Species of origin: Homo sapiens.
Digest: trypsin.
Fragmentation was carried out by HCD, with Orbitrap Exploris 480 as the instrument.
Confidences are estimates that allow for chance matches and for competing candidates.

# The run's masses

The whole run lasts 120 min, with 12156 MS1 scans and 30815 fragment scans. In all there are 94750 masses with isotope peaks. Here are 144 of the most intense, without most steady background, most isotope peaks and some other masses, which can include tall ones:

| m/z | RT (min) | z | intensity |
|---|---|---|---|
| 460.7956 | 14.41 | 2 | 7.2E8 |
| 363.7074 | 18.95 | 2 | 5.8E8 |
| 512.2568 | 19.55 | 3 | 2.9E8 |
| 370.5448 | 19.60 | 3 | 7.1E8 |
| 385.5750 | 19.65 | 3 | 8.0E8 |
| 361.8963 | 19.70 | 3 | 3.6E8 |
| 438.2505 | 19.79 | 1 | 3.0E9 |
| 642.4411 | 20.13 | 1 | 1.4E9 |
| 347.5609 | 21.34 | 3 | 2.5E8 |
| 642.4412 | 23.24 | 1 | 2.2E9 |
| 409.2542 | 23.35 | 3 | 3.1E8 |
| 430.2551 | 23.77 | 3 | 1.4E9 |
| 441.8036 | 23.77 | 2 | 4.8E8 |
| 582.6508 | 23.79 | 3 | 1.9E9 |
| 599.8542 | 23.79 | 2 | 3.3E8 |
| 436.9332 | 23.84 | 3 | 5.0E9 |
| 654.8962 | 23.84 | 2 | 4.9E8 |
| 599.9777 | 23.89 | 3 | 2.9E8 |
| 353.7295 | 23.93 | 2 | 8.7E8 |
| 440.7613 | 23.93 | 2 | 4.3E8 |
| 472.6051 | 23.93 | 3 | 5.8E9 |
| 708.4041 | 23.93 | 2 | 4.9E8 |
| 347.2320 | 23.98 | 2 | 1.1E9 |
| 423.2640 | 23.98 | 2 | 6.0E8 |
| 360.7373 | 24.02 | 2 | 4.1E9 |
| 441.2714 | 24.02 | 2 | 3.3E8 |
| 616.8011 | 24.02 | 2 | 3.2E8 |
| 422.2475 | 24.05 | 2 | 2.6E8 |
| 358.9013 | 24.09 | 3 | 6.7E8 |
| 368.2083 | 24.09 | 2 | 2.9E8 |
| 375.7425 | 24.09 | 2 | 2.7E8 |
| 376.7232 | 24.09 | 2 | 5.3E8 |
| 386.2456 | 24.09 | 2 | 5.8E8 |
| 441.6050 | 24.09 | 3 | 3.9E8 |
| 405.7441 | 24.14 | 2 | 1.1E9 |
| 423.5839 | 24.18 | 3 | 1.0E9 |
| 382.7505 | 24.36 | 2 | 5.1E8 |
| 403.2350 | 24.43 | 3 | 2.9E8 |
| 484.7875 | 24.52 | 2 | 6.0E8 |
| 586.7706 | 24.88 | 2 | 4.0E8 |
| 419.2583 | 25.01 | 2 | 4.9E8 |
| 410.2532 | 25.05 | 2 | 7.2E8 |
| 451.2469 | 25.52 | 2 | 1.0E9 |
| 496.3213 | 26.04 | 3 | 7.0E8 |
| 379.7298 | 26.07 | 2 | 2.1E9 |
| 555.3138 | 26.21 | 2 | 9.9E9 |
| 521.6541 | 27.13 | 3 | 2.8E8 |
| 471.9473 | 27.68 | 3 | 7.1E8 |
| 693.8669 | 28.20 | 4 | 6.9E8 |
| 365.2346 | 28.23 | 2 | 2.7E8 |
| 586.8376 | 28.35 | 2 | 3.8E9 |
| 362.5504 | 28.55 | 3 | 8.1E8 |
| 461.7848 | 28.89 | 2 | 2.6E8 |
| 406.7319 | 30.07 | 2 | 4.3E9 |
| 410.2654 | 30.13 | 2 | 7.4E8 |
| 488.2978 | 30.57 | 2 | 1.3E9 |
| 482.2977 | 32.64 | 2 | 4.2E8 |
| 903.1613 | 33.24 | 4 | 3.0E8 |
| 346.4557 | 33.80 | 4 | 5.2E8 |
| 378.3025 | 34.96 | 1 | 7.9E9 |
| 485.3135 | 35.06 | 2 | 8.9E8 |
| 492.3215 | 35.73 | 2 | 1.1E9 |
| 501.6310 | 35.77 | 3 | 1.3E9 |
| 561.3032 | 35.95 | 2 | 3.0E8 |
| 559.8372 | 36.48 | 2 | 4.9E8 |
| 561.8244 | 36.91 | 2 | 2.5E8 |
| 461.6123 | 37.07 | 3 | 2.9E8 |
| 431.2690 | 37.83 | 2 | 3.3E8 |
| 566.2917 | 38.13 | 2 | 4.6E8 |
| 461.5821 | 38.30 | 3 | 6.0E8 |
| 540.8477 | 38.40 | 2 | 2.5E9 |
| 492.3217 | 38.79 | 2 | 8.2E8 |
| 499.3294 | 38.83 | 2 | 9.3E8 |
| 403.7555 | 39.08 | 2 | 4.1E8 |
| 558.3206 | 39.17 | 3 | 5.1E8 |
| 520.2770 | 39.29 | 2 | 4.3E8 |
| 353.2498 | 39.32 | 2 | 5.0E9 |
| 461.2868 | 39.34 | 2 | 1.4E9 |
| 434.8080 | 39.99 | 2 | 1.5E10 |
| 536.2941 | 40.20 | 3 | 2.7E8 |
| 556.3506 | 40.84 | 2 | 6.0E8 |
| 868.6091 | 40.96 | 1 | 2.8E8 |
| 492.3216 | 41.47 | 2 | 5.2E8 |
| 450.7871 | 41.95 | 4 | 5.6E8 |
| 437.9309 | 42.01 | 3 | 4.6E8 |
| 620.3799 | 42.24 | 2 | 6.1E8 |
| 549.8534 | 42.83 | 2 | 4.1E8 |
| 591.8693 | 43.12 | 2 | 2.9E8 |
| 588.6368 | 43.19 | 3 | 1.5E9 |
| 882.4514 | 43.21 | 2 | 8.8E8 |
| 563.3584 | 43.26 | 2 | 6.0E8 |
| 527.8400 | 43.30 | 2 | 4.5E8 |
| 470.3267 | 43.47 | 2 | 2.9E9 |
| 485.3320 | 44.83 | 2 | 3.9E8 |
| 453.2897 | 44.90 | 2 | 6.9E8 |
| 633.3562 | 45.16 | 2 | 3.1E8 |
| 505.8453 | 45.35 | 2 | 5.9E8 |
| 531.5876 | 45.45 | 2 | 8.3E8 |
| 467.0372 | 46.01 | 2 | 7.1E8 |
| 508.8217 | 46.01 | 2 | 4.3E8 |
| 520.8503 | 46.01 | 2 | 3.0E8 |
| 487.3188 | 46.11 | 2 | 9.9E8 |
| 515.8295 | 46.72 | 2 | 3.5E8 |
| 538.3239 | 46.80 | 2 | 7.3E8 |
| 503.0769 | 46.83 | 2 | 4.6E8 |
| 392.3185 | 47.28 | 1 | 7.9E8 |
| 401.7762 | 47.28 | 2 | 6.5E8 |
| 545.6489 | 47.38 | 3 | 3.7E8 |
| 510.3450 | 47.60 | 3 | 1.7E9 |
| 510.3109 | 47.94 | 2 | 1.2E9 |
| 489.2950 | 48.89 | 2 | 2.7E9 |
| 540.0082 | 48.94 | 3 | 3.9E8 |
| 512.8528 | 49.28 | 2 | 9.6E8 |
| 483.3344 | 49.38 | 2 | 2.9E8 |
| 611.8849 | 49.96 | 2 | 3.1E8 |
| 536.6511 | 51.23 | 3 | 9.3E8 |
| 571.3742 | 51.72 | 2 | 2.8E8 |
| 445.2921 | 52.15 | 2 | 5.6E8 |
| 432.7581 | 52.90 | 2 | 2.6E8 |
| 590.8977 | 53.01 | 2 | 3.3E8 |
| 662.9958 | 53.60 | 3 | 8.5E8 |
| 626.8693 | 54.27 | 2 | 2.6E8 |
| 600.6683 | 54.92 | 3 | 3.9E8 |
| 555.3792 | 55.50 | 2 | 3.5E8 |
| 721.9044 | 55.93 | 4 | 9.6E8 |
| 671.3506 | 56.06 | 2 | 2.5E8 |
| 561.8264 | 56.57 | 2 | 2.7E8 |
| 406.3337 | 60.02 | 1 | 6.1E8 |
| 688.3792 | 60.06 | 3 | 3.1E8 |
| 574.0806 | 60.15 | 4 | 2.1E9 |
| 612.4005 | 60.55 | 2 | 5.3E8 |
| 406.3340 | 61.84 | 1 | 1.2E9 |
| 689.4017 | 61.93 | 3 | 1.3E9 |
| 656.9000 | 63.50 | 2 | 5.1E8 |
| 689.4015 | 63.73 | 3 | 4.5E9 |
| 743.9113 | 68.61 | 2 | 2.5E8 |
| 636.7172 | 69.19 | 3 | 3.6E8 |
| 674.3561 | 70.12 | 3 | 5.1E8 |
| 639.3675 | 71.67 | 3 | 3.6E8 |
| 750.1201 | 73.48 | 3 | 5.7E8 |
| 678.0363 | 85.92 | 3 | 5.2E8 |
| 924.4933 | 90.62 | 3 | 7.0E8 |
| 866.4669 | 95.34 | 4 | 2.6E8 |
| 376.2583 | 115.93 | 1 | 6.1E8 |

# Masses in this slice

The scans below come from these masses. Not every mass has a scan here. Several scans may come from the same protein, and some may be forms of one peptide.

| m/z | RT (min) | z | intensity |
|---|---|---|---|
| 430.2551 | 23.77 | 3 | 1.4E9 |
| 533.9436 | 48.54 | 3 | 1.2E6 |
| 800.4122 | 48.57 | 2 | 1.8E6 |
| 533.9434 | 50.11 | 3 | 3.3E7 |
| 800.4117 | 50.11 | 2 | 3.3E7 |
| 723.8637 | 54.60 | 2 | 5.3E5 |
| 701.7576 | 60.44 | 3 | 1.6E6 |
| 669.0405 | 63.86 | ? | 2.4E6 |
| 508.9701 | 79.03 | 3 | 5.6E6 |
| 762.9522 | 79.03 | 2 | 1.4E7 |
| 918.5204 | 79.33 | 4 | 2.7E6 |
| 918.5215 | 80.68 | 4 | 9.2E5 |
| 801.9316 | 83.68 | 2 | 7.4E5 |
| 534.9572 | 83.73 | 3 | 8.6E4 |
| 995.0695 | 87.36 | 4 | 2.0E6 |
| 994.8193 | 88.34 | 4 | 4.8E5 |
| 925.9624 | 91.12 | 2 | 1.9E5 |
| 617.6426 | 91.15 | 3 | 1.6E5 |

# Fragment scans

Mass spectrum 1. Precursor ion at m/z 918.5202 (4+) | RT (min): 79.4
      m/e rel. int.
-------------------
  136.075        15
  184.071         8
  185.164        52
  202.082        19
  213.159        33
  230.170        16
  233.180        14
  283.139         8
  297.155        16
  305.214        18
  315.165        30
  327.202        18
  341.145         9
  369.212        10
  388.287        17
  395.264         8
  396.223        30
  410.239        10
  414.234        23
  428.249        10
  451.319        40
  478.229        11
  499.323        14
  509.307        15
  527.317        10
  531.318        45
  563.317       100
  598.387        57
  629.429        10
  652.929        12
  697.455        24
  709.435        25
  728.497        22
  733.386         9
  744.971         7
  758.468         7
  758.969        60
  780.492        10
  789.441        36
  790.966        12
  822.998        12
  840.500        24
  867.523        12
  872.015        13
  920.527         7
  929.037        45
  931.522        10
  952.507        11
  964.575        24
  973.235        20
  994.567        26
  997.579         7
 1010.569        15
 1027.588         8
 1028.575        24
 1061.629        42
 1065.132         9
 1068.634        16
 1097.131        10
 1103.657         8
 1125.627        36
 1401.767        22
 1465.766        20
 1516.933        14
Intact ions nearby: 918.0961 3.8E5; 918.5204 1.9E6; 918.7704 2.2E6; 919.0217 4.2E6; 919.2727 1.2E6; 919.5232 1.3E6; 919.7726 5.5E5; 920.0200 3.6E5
Fragment assignments:
451.319	y1 +K[TMTpro]
598.387	y2 +F
697.455	y3 +V
931.522	y5 +SM[Oxidation]
1028.575	y6 +P
1125.627	y7 +P
563.317	y7 2+
1465.766	y10 +PEN
733.386	y10 2+
1097.131	y14 2+
994.567	y19 3+
213.159	b2 +LV
327.202	b3 +N
414.234	b4 +S
527.317	b5 +L
1103.657	b15 2+
780.492	y4-CH4SO
867.523	y5-CH4SO
964.575	y6-CH4SO
1010.569	y6-H2O
1061.629	y7-CH4SO
531.318	y7-CH4SO 2+
1401.767	y10-CH4SO
1065.132	y14-CH4SO 2+
396.223	b4-H2O
509.307	b5-H2O
185.164	a2
499.323	a5
184.071	int NS-H2O
202.082	int NS
297.155	int NSL-H2O
315.165	int NSL
341.145	int PEN
478.229	int NSLY
629.429	int K[TMTpro]PV
728.497	int PVK[TMTpro]V
758.468	int K[TMTpro]VPE
789.441	int PDGSK[TMTpro]
136.075	Imm-Y
305.214	intact tag
Candidate: LVNSLYPDGSK[TMTpro]PVK[TMTpro]VPENPPSM[Oxidation]VFK[TMTpro]
Match probability: 0.98
Source protein: Transgelin (TAGLN, Q01995)

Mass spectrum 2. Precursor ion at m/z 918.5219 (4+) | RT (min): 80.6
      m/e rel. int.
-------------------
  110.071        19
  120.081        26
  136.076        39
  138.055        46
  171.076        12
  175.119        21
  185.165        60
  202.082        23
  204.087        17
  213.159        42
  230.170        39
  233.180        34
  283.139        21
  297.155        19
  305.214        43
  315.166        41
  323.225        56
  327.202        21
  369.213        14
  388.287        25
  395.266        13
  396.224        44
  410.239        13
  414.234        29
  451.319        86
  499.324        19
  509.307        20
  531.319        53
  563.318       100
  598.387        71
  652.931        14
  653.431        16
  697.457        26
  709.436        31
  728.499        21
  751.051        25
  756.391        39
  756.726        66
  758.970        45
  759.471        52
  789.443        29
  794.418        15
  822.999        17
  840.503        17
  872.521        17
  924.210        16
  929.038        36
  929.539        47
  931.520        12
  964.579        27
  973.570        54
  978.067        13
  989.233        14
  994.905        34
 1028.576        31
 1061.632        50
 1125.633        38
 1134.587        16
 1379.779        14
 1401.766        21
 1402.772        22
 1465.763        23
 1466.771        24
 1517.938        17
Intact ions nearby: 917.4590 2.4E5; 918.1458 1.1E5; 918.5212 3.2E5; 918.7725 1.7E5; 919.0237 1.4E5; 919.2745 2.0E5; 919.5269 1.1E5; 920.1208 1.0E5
Same precursor as scan 1. Recurring here: that scan's y1, y2, y3, y5, y6, y7, y7 2+ and y10.
Fragment assignments:
451.319	y1 +K[TMTpro]
598.387	y2 +F
697.457	y3 +V
931.520	y5 +SM[Oxidation]
1028.576	y6 +P
1125.633	y7 +P
563.318	y7 2+
1465.763	y10 +PEN
213.159	b2 +LV
327.202	b3 +N
414.234	b4 +S
964.579	y6-CH4SO
1061.632	y7-CH4SO
531.319	y7-CH4SO 2+
1401.766	y10-CH4SO
396.224	b4-H2O
509.307	b5-H2O
185.165	a2
297.155	int NSL-H2O
315.166	int NSL
728.499	int PVK[TMTpro]V
789.443	int PDGSK[TMTpro]
120.081	Imm-F
136.076	Imm-Y
305.214	intact tag
1402.772	y10-CH4SO iso1
1466.771	y10 iso1
Candidate: LVNSLYPDGSK[TMTpro]PVK[TMTpro]VPENPPSM[Oxidation]VFK[TMTpro]
Match probability: 0.85
Source protein: Transgelin (TAGLN, Q01995)

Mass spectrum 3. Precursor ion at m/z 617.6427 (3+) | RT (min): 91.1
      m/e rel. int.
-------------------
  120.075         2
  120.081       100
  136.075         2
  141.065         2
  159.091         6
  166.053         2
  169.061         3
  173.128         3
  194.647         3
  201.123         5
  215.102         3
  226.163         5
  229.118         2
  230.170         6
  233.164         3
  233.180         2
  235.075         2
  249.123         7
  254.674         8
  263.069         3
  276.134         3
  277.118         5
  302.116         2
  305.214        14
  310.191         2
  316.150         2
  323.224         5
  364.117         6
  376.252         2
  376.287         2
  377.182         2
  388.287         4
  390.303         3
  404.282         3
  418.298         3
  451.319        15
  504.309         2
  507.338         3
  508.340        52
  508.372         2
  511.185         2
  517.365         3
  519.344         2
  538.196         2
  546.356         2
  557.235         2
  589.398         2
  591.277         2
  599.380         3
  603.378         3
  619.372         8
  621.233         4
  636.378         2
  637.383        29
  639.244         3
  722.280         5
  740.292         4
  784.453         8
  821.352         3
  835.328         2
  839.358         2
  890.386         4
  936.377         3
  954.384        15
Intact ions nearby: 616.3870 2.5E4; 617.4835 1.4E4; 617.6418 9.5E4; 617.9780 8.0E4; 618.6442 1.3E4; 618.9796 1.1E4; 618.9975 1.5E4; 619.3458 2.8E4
Fragment assignments:
451.319	y1 +K[TMTpro]
226.163	y1 2+
508.340	y2 +G
254.674	y2 2+
637.383	y3 +E
784.453	y4 +F
364.117	b3 +TDM[Oxidation]
511.185	b4 +F
639.244	b5 +Q
740.292	b6 +T
839.358	b7 +V
954.384	b8 +D
619.372	y3-H2O
310.191	y3-H2O 2+
621.233	b5-H2O
722.280	b6-H2O
821.352	b7-H2O
890.386	b8-CH4SO
936.377	b8-H2O
173.128	int TV-CO
201.123	int TV
215.102	int VD
229.118	int DL
235.075	int DM[Oxidation]-CO
249.123	int FE-CO
263.069	int DM[Oxidation]
276.134	int FQ
277.118	int FE
316.150	int TVD
377.182	int FQT
538.196	int DM[Oxidation]FQ
120.081	Imm-F
305.214	intact tag
Candidate: TDM[Oxidation]FQTVDLFEGK[TMTpro]
Match probability: 0.99
Source protein: Transgelin (TAGLN, Q01995)

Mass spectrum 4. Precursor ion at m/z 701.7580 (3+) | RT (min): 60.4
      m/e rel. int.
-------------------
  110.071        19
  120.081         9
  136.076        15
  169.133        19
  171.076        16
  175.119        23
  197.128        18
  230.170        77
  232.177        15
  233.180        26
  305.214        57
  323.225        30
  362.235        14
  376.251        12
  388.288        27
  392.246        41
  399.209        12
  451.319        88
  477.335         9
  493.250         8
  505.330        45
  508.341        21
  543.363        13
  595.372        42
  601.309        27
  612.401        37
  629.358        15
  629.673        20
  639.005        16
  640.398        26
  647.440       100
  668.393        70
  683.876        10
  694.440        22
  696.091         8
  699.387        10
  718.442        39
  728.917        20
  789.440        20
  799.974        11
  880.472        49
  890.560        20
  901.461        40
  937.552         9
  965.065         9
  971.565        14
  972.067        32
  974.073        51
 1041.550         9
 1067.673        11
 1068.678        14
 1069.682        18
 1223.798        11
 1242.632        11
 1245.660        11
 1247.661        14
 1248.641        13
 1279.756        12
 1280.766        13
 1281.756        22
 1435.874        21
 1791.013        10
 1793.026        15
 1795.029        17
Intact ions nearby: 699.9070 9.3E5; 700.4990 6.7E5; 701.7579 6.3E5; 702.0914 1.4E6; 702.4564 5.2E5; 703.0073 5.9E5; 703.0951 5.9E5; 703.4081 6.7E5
Fragment assignments:
451.319	y1 +K[TMTpro]
647.440	y3 +PV
1223.798	y6 +GSK[TMTpro]
612.401	y6 2+
1435.874	y8 +PD
718.442	y8 2+
799.974	y9 2+ +Y
392.246	b1 +[TMTpro]-S
505.330	b2 +L
668.393	b3 +Y
880.472	b5 +PD
728.917	b8 2+ +GSK[TMTpro]
477.335	a2
640.398	a3
789.440	int PDGSK[TMTpro]
136.076	Imm-Y
305.214	intact tag
Candidate: [TMTpro]-SLYPDGSK[TMTpro]PVK[TMTpro]
Match probability: 0.99
Source protein: Transgelin (TAGLN, Q01995)

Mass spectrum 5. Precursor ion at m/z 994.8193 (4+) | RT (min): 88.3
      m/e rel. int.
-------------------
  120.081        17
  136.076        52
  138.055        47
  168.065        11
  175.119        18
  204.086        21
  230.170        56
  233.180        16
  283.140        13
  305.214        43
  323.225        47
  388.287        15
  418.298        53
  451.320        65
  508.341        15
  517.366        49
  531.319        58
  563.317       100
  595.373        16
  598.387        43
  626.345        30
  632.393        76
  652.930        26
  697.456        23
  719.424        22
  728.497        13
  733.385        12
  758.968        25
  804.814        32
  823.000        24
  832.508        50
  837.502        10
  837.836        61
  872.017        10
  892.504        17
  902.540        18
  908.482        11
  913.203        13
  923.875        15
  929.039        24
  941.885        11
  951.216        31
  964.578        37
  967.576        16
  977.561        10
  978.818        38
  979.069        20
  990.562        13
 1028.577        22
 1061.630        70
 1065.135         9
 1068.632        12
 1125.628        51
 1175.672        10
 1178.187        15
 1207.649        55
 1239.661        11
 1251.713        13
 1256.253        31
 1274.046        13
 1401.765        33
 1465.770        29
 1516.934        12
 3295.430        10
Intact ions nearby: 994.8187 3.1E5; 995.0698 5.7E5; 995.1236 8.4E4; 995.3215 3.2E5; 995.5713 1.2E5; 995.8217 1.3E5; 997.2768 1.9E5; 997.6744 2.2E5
Compared with scan 2, this peptide measures about 305.19 Da heavier. The peaks in common include that scan's y1, y2, y3, y6, y7, y7 2+ and y10. Shifted by that mass: scan 2's b3 to 632.393, b4 to 719.424.
Fragment assignments:
451.320	y1 +K[TMTpro]
598.387	y2 +F
697.456	y3 +V
1028.577	y6 +PSM[Oxidation]
1125.628	y7 +P
563.317	y7 2+
1239.661	y8 +N
1465.770	y10 +PE
733.385	y10 2+
923.875	y17 3+
418.298	b1 +[TMTpro]-L
517.366	b2 +V
632.393	b3 +N[Deamidated]
719.424	b4 +S
832.508	b5 +L
1207.649	b8 +YPD
892.504	b11 2+ +GSK[TMTpro]
990.562	b13 2+ +PV
804.814	b14 3+ +K[TMTpro]
1256.253	b15 2+ +V
837.836	b15 3+
913.203	b17 3+ +PE
951.216	b18 3+ +N
964.578	y6-CH4SO
1061.630	y7-CH4SO
531.319	y7-CH4SO 2+
1175.672	y8-CH4SO
1401.765	y10-CH4SO
977.561	b6-H2O
978.818	precursor-CH4SO 4+
728.497	int PVK[TMTpro]V
120.081	Imm-F
136.076	Imm-Y
305.214	intact tag
979.069	precursor-CH4SO 4+ iso1
Candidate: [TMTpro]-LVN[Deamidated]SLYPDGSK[TMTpro]PVK[TMTpro]VPENPPSM[Oxidation]VFK[TMTpro]
Match probability: 0.75
Lower-ranked matches: [TMTpro]-LVN[Deamidated]SLYPDGSK[TMTpro]PVK[TMTpro]VPENPP[Oxidation]SMVFK[TMTpro] - 0.25
The peaks do not settle the modification site.
Source protein: Transgelin (TAGLN, Q01995)

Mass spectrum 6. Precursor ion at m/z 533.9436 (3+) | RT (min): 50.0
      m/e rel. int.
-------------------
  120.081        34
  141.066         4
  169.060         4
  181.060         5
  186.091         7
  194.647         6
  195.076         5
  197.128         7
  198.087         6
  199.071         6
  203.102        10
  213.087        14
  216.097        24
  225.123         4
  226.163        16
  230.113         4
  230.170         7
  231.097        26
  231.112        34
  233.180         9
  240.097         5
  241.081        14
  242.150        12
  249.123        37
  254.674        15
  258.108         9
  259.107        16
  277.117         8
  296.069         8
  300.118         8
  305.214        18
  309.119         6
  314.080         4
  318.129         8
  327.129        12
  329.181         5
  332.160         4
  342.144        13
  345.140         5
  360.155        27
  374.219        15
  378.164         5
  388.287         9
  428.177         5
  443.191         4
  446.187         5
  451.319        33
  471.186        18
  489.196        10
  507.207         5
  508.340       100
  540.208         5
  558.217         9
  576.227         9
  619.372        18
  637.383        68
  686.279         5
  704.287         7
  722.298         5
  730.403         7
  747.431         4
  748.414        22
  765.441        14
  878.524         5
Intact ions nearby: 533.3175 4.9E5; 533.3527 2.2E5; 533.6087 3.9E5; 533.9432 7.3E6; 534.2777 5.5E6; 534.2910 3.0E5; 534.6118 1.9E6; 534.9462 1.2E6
Fragment assignments:
451.319	y1 +K[TMTpro]
226.163	y1 2+
508.340	y2 +G
254.674	y2 2+
637.383	y3 +E
765.441	y4 +Q
878.524	y5 +L
277.117	b2 +EF
378.164	b3 +T
507.207	b4 +E
722.298	b6 +SQ
619.372	y3-H2O
747.431	y4-H2O
748.414	y4-NH3
374.219	y4-H2O 2+
259.107	b2-H2O
360.155	b3-H2O
489.196	b4-H2O
576.227	b5-H2O
704.287	b6-H2O
249.123	a2
198.087	int SQ-H2O
203.102	int TE-CO
213.087	int TE-H2O
216.097	int SQ
230.113	int QE-CO
231.097	int TE
240.097	int QE-H2O
242.150	int QL
258.108	int QE
300.118	int TES-H2O
318.129	int TES
327.129	int ESQ-H2O
329.181	int SQL
345.140	int ESQ
446.187	int TESQ
120.081	Imm-F
305.214	intact tag
Candidate: EFTESQLQEGK[TMTpro]
Match probability: 0.99
Source protein: Transgelin (TAGLN, Q01995)

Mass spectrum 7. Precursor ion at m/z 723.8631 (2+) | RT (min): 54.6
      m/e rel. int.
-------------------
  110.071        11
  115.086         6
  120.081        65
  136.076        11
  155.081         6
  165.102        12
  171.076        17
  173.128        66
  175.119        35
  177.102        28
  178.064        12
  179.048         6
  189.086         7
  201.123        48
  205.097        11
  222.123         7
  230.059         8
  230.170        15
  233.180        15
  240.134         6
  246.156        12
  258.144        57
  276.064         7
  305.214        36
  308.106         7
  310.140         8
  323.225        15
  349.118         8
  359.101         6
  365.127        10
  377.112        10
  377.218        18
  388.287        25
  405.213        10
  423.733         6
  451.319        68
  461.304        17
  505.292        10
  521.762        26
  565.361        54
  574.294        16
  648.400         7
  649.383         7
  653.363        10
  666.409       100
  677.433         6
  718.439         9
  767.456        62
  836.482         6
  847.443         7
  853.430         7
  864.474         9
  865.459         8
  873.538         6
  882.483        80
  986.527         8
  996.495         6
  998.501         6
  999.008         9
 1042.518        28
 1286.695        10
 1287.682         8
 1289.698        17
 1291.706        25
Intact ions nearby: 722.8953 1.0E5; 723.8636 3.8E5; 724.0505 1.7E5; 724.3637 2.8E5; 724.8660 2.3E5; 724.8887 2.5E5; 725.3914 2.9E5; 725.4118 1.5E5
Fragment assignments:
451.319	y1 +K[TMTpro]
565.361	y2 +N
666.409	y3 +T
767.456	y4 +T
882.483	y5 +D
1042.518	y6 +C[Carbamidomethyl]
521.762	y6 2+
201.123	b2 +SL
258.144	b3 +G
405.213	b4 +F
648.400	y3-H2O
649.383	y3-NH3
864.474	y5-H2O
865.459	y5-NH3
240.134	b3-H2O
173.128	a2
377.218	a4
177.102	int GF-CO
205.097	int GF
276.064	int C[Carbamidomethyl]D
308.106	int FC[Carbamidomethyl]
359.101	int C[Carbamidomethyl]DT-H2O
365.127	int GFC[Carbamidomethyl]
377.112	int C[Carbamidomethyl]DT
120.081	Imm-F
305.214	intact tag
Candidate: SLGFC[Carbamidomethyl]DTTNK[TMTpro]
Match probability: 0.99
Source protein: Complement C1q subcomponent subunit A (C1QA, P02745)

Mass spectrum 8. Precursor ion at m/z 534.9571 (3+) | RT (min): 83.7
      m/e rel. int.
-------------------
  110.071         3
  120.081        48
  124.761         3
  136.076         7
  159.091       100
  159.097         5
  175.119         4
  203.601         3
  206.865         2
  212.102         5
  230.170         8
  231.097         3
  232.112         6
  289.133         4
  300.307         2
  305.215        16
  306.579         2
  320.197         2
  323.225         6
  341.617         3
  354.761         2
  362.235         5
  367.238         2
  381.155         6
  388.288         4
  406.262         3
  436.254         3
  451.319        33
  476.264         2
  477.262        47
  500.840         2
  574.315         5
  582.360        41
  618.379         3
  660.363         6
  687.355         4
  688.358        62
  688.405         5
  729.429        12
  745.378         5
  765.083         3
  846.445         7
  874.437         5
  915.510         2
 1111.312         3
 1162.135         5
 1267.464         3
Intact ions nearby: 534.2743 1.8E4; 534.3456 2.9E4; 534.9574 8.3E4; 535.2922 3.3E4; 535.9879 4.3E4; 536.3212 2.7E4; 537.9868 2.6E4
Fragment assignments:
451.319	y1 +K[TMTpro]
582.360	y2 +M
729.429	y3 +F
915.510	y4 +W
362.235	b1 +[TMTpro]-G
477.262	b2 +D
574.315	b3 +P
688.358	b4 +N
874.437	b5 +W
660.363	a4
846.445	a5
212.102	int PN
120.081	Imm-F
159.091	Imm-W
305.215	intact tag
Candidate: [TMTpro]-GDPNWFMK[TMTpro]
Match probability: 0.99
Source protein: Transgelin (TAGLN, Q01995)

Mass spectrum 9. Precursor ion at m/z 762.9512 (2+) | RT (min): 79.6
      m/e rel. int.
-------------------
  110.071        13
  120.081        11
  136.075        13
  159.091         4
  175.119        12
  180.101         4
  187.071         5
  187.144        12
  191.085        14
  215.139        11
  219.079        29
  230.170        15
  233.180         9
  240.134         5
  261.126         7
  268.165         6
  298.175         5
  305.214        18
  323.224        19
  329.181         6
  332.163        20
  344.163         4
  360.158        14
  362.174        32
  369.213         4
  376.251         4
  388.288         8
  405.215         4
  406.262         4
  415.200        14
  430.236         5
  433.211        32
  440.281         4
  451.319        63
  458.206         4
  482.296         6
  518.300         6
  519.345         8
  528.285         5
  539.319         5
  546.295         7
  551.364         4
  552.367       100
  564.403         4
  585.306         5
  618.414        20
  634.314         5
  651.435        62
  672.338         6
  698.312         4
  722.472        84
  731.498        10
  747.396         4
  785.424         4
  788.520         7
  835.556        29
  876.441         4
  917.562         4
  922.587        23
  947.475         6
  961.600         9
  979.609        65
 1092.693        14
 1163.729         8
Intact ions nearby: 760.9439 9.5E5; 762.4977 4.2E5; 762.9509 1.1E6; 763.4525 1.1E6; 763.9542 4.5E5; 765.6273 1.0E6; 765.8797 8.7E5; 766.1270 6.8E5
Fragment assignments:
451.319	y1 +K[TMTpro]
552.367	y2 +T
651.435	y3 +V
722.472	y4 +A
835.556	y5 +L
922.587	y6 +S
979.609	y7 +G
1092.693	y8 +L
1163.729	y9 +A
215.139	b2 +TL
362.174	b3 +M[Oxidation]
433.211	b4 +A
546.295	b5 +L
961.600	y7-H2O
298.175	b3-CH4SO
344.163	b3-H2O
369.213	b4-CH4SO
415.200	b4-H2O
482.296	b5-CH4SO
528.285	b5-H2O
539.319	b6-CH4SO
585.306	b6-H2O
672.338	b7-H2O
785.424	b8-H2O
187.144	a2
405.215	a4
518.300	a5
191.085	int M[Oxidation]A-CO
219.079	int M[Oxidation]A
261.126	int LM[Oxidation]
329.181	int ALGS
332.163	int LM[Oxidation]A
305.214	intact tag
Candidate: TLM[Oxidation]ALGSLAVTK[TMTpro]
Match probability: 0.99
Source protein: Transgelin (TAGLN, Q01995)

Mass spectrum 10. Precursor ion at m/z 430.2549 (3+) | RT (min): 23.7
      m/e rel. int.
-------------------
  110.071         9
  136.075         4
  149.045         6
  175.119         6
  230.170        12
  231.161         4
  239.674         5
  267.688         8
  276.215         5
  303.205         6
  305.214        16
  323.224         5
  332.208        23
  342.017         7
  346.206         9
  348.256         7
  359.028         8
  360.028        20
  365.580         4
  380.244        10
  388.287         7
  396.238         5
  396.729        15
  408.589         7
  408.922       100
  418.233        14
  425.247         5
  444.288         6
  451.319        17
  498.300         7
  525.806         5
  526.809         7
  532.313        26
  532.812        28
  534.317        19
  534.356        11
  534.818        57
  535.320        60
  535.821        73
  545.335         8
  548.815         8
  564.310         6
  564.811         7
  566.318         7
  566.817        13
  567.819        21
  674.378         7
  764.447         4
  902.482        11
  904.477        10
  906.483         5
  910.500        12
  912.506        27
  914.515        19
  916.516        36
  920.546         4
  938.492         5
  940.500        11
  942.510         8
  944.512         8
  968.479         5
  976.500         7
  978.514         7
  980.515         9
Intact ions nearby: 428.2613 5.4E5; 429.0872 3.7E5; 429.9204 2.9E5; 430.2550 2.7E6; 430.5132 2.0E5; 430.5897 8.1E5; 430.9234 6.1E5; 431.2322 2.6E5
Fragment assignments: no ion series assigned
Candidate: unassigned

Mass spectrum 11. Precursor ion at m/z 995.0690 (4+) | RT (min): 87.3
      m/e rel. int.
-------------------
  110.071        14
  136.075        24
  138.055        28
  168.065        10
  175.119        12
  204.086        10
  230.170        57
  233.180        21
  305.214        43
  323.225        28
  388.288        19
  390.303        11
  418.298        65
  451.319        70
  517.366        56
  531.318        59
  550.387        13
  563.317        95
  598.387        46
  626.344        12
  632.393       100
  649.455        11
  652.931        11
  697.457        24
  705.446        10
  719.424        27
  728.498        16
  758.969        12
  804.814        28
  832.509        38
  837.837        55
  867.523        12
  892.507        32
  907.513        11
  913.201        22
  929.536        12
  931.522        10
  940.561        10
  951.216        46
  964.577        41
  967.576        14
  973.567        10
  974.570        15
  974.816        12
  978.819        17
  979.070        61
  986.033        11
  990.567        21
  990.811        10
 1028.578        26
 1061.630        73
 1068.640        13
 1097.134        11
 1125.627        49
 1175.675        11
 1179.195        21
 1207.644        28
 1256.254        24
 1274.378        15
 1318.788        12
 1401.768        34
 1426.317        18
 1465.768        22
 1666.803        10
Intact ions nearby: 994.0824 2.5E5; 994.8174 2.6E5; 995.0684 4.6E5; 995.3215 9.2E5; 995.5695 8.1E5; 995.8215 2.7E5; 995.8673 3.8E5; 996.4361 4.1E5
Fragment assignments:
451.319	y1 +K[TMTpro]
598.387	y2 +F
697.457	y3 +V
931.522	y5 +SM[Oxidation]
1028.578	y6 +P
1125.627	y7 +P
563.317	y7 2+
1465.768	y10 +PEN
1097.134	y14 2+
418.298	b1 +[TMTpro]-L
517.366	b2 +V
632.393	b3 +N[Deamidated]
719.424	b4 +S
832.509	b5 +L
1207.644	b8 +YPD
892.507	b11 2+ +GSK[TMTpro]
990.567	b13 2+ +PV
804.814	b14 3+ +K[TMTpro]
1256.254	b15 2+ +V
837.837	b15 3+
913.201	b17 3+ +PE
1426.317	b18 2+ +N
951.216	b18 3+
867.523	y5-CH4SO
964.577	y6-CH4SO
1061.630	y7-CH4SO
531.318	y7-CH4SO 2+
1175.675	y8-CH4SO
1401.768	y10-CH4SO
390.303	a1
978.819	precursor-CH4SO 4+
728.498	int PVK[TMTpro]V
136.075	Imm-Y
305.214	intact tag
979.070	precursor-CH4SO 4+ iso1
Candidate: [TMTpro]-LVN[Deamidated]SLYPDGSK[TMTpro]PVK[TMTpro]VPENPPSM[Oxidation]VFK[TMTpro] via the M+1 peak
Match probability: 0.90
Source protein: Transgelin (TAGLN, Q01995)

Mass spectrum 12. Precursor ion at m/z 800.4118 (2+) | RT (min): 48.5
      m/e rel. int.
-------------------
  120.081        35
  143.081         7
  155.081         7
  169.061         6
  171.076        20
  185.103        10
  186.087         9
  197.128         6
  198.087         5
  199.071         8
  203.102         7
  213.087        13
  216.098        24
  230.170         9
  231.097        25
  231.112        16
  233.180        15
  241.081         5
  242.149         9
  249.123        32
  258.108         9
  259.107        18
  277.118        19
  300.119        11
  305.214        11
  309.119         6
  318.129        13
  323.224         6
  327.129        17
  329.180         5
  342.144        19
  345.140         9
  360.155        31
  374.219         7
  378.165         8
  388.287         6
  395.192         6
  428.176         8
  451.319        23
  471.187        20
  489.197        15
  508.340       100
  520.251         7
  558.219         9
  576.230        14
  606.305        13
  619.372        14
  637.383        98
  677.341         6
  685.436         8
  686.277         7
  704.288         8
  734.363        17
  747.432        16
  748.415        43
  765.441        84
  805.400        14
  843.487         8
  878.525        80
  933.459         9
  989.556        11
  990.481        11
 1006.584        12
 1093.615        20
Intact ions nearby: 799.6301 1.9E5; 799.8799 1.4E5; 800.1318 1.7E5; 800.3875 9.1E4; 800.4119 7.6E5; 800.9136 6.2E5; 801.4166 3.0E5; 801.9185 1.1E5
The same neutral mass as scan 6, at another charge, but 2 min earlier. The peaks in common include that scan's b2, b3, y1, y2, y3, y4 and y5.
Fragment assignments:
451.319	y1 +K[TMTpro]
508.340	y2 +G
637.383	y3 +E
765.441	y4 +Q
878.525	y5 +L
1006.584	y6 +Q
1093.615	y7 +S
277.118	b2 +EF
378.165	b3 +T
619.372	y3-H2O
747.432	y4-H2O
748.415	y4-NH3
989.556	y6-NH3
259.107	b2-H2O
360.155	b3-H2O
489.197	b4-H2O
576.230	b5-H2O
704.288	b6-H2O
249.123	a2
198.087	int SQ-H2O
203.102	int TE-CO
213.087	int TE-H2O
216.098	int SQ
231.097	int TE
242.149	int QL
258.108	int QE
300.119	int TES-H2O
318.129	int TES
327.129	int ESQ-H2O
329.180	int SQL
345.140	int ESQ
120.081	Imm-F
305.214	intact tag
Candidate: EFTESQLQEGK[TMTpro]
Match probability: 0.99
Source protein: Transgelin (TAGLN, Q01995)

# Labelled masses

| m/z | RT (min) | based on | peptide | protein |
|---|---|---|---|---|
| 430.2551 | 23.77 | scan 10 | unassigned | - |
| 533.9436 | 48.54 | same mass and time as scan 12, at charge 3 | EFTESQLQEGK[TMTpro] | TAGLN |
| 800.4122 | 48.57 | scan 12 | EFTESQLQEGK[TMTpro] | TAGLN |
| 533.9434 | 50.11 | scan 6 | EFTESQLQEGK[TMTpro] | TAGLN |
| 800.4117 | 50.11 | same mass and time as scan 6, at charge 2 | EFTESQLQEGK[TMTpro] | TAGLN |
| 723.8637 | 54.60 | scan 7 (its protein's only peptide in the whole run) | SLGFC[Carbamidomethyl]DTTNK[TMTpro] | C1QA (rests on one peptide) |
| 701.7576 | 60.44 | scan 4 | [TMTpro]-SLYPDGSK[TMTpro]PVK[TMTpro] | TAGLN |
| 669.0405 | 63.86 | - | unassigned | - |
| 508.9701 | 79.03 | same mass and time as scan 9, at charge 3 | TLM[Oxidation]ALGSLAVTK[TMTpro] | TAGLN |
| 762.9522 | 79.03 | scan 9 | TLM[Oxidation]ALGSLAVTK[TMTpro] | TAGLN |
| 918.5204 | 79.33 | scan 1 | LVNSLYPDGSK[TMTpro]PVK[TMTpro]VPENPPSM[Oxidation]VFK[TMTpro] | TAGLN |
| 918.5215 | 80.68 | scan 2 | LVNSLYPDGSK[TMTpro]PVK[TMTpro]VPENPPSM[Oxidation]VFK[TMTpro] | TAGLN |
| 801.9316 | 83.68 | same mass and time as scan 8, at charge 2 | [TMTpro]-GDPNWFMK[TMTpro] | TAGLN |
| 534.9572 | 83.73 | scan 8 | [TMTpro]-GDPNWFMK[TMTpro] | TAGLN |
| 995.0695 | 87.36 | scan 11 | [TMTpro]-LVN[Deamidated]SLYPDGSK[TMTpro]PVK[TMTpro]VPENPPSM[Oxidation]VFK[TMTpro] via the M+1 peak | TAGLN |
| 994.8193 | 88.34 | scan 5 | [TMTpro]-LVN[Deamidated]SLYPDGSK[TMTpro]PVK[TMTpro]VPENPPSM[Oxidation]VFK[TMTpro] (site uncertain) | TAGLN |
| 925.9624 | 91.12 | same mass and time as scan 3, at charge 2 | TDM[Oxidation]FQTVDLFEGK[TMTpro] | TAGLN |
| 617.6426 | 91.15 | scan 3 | TDM[Oxidation]FQTVDLFEGK[TMTpro] | TAGLN |

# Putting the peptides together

- Scans 1, 2, 3, 4, 5, 6, 8, 9, 11 and 12: 6 peptides of Transgelin (TAGLN, Q01995). These scans cover residues 65-89, 109-121, 129-140, 147-154 and 162-172 of its 201 residues.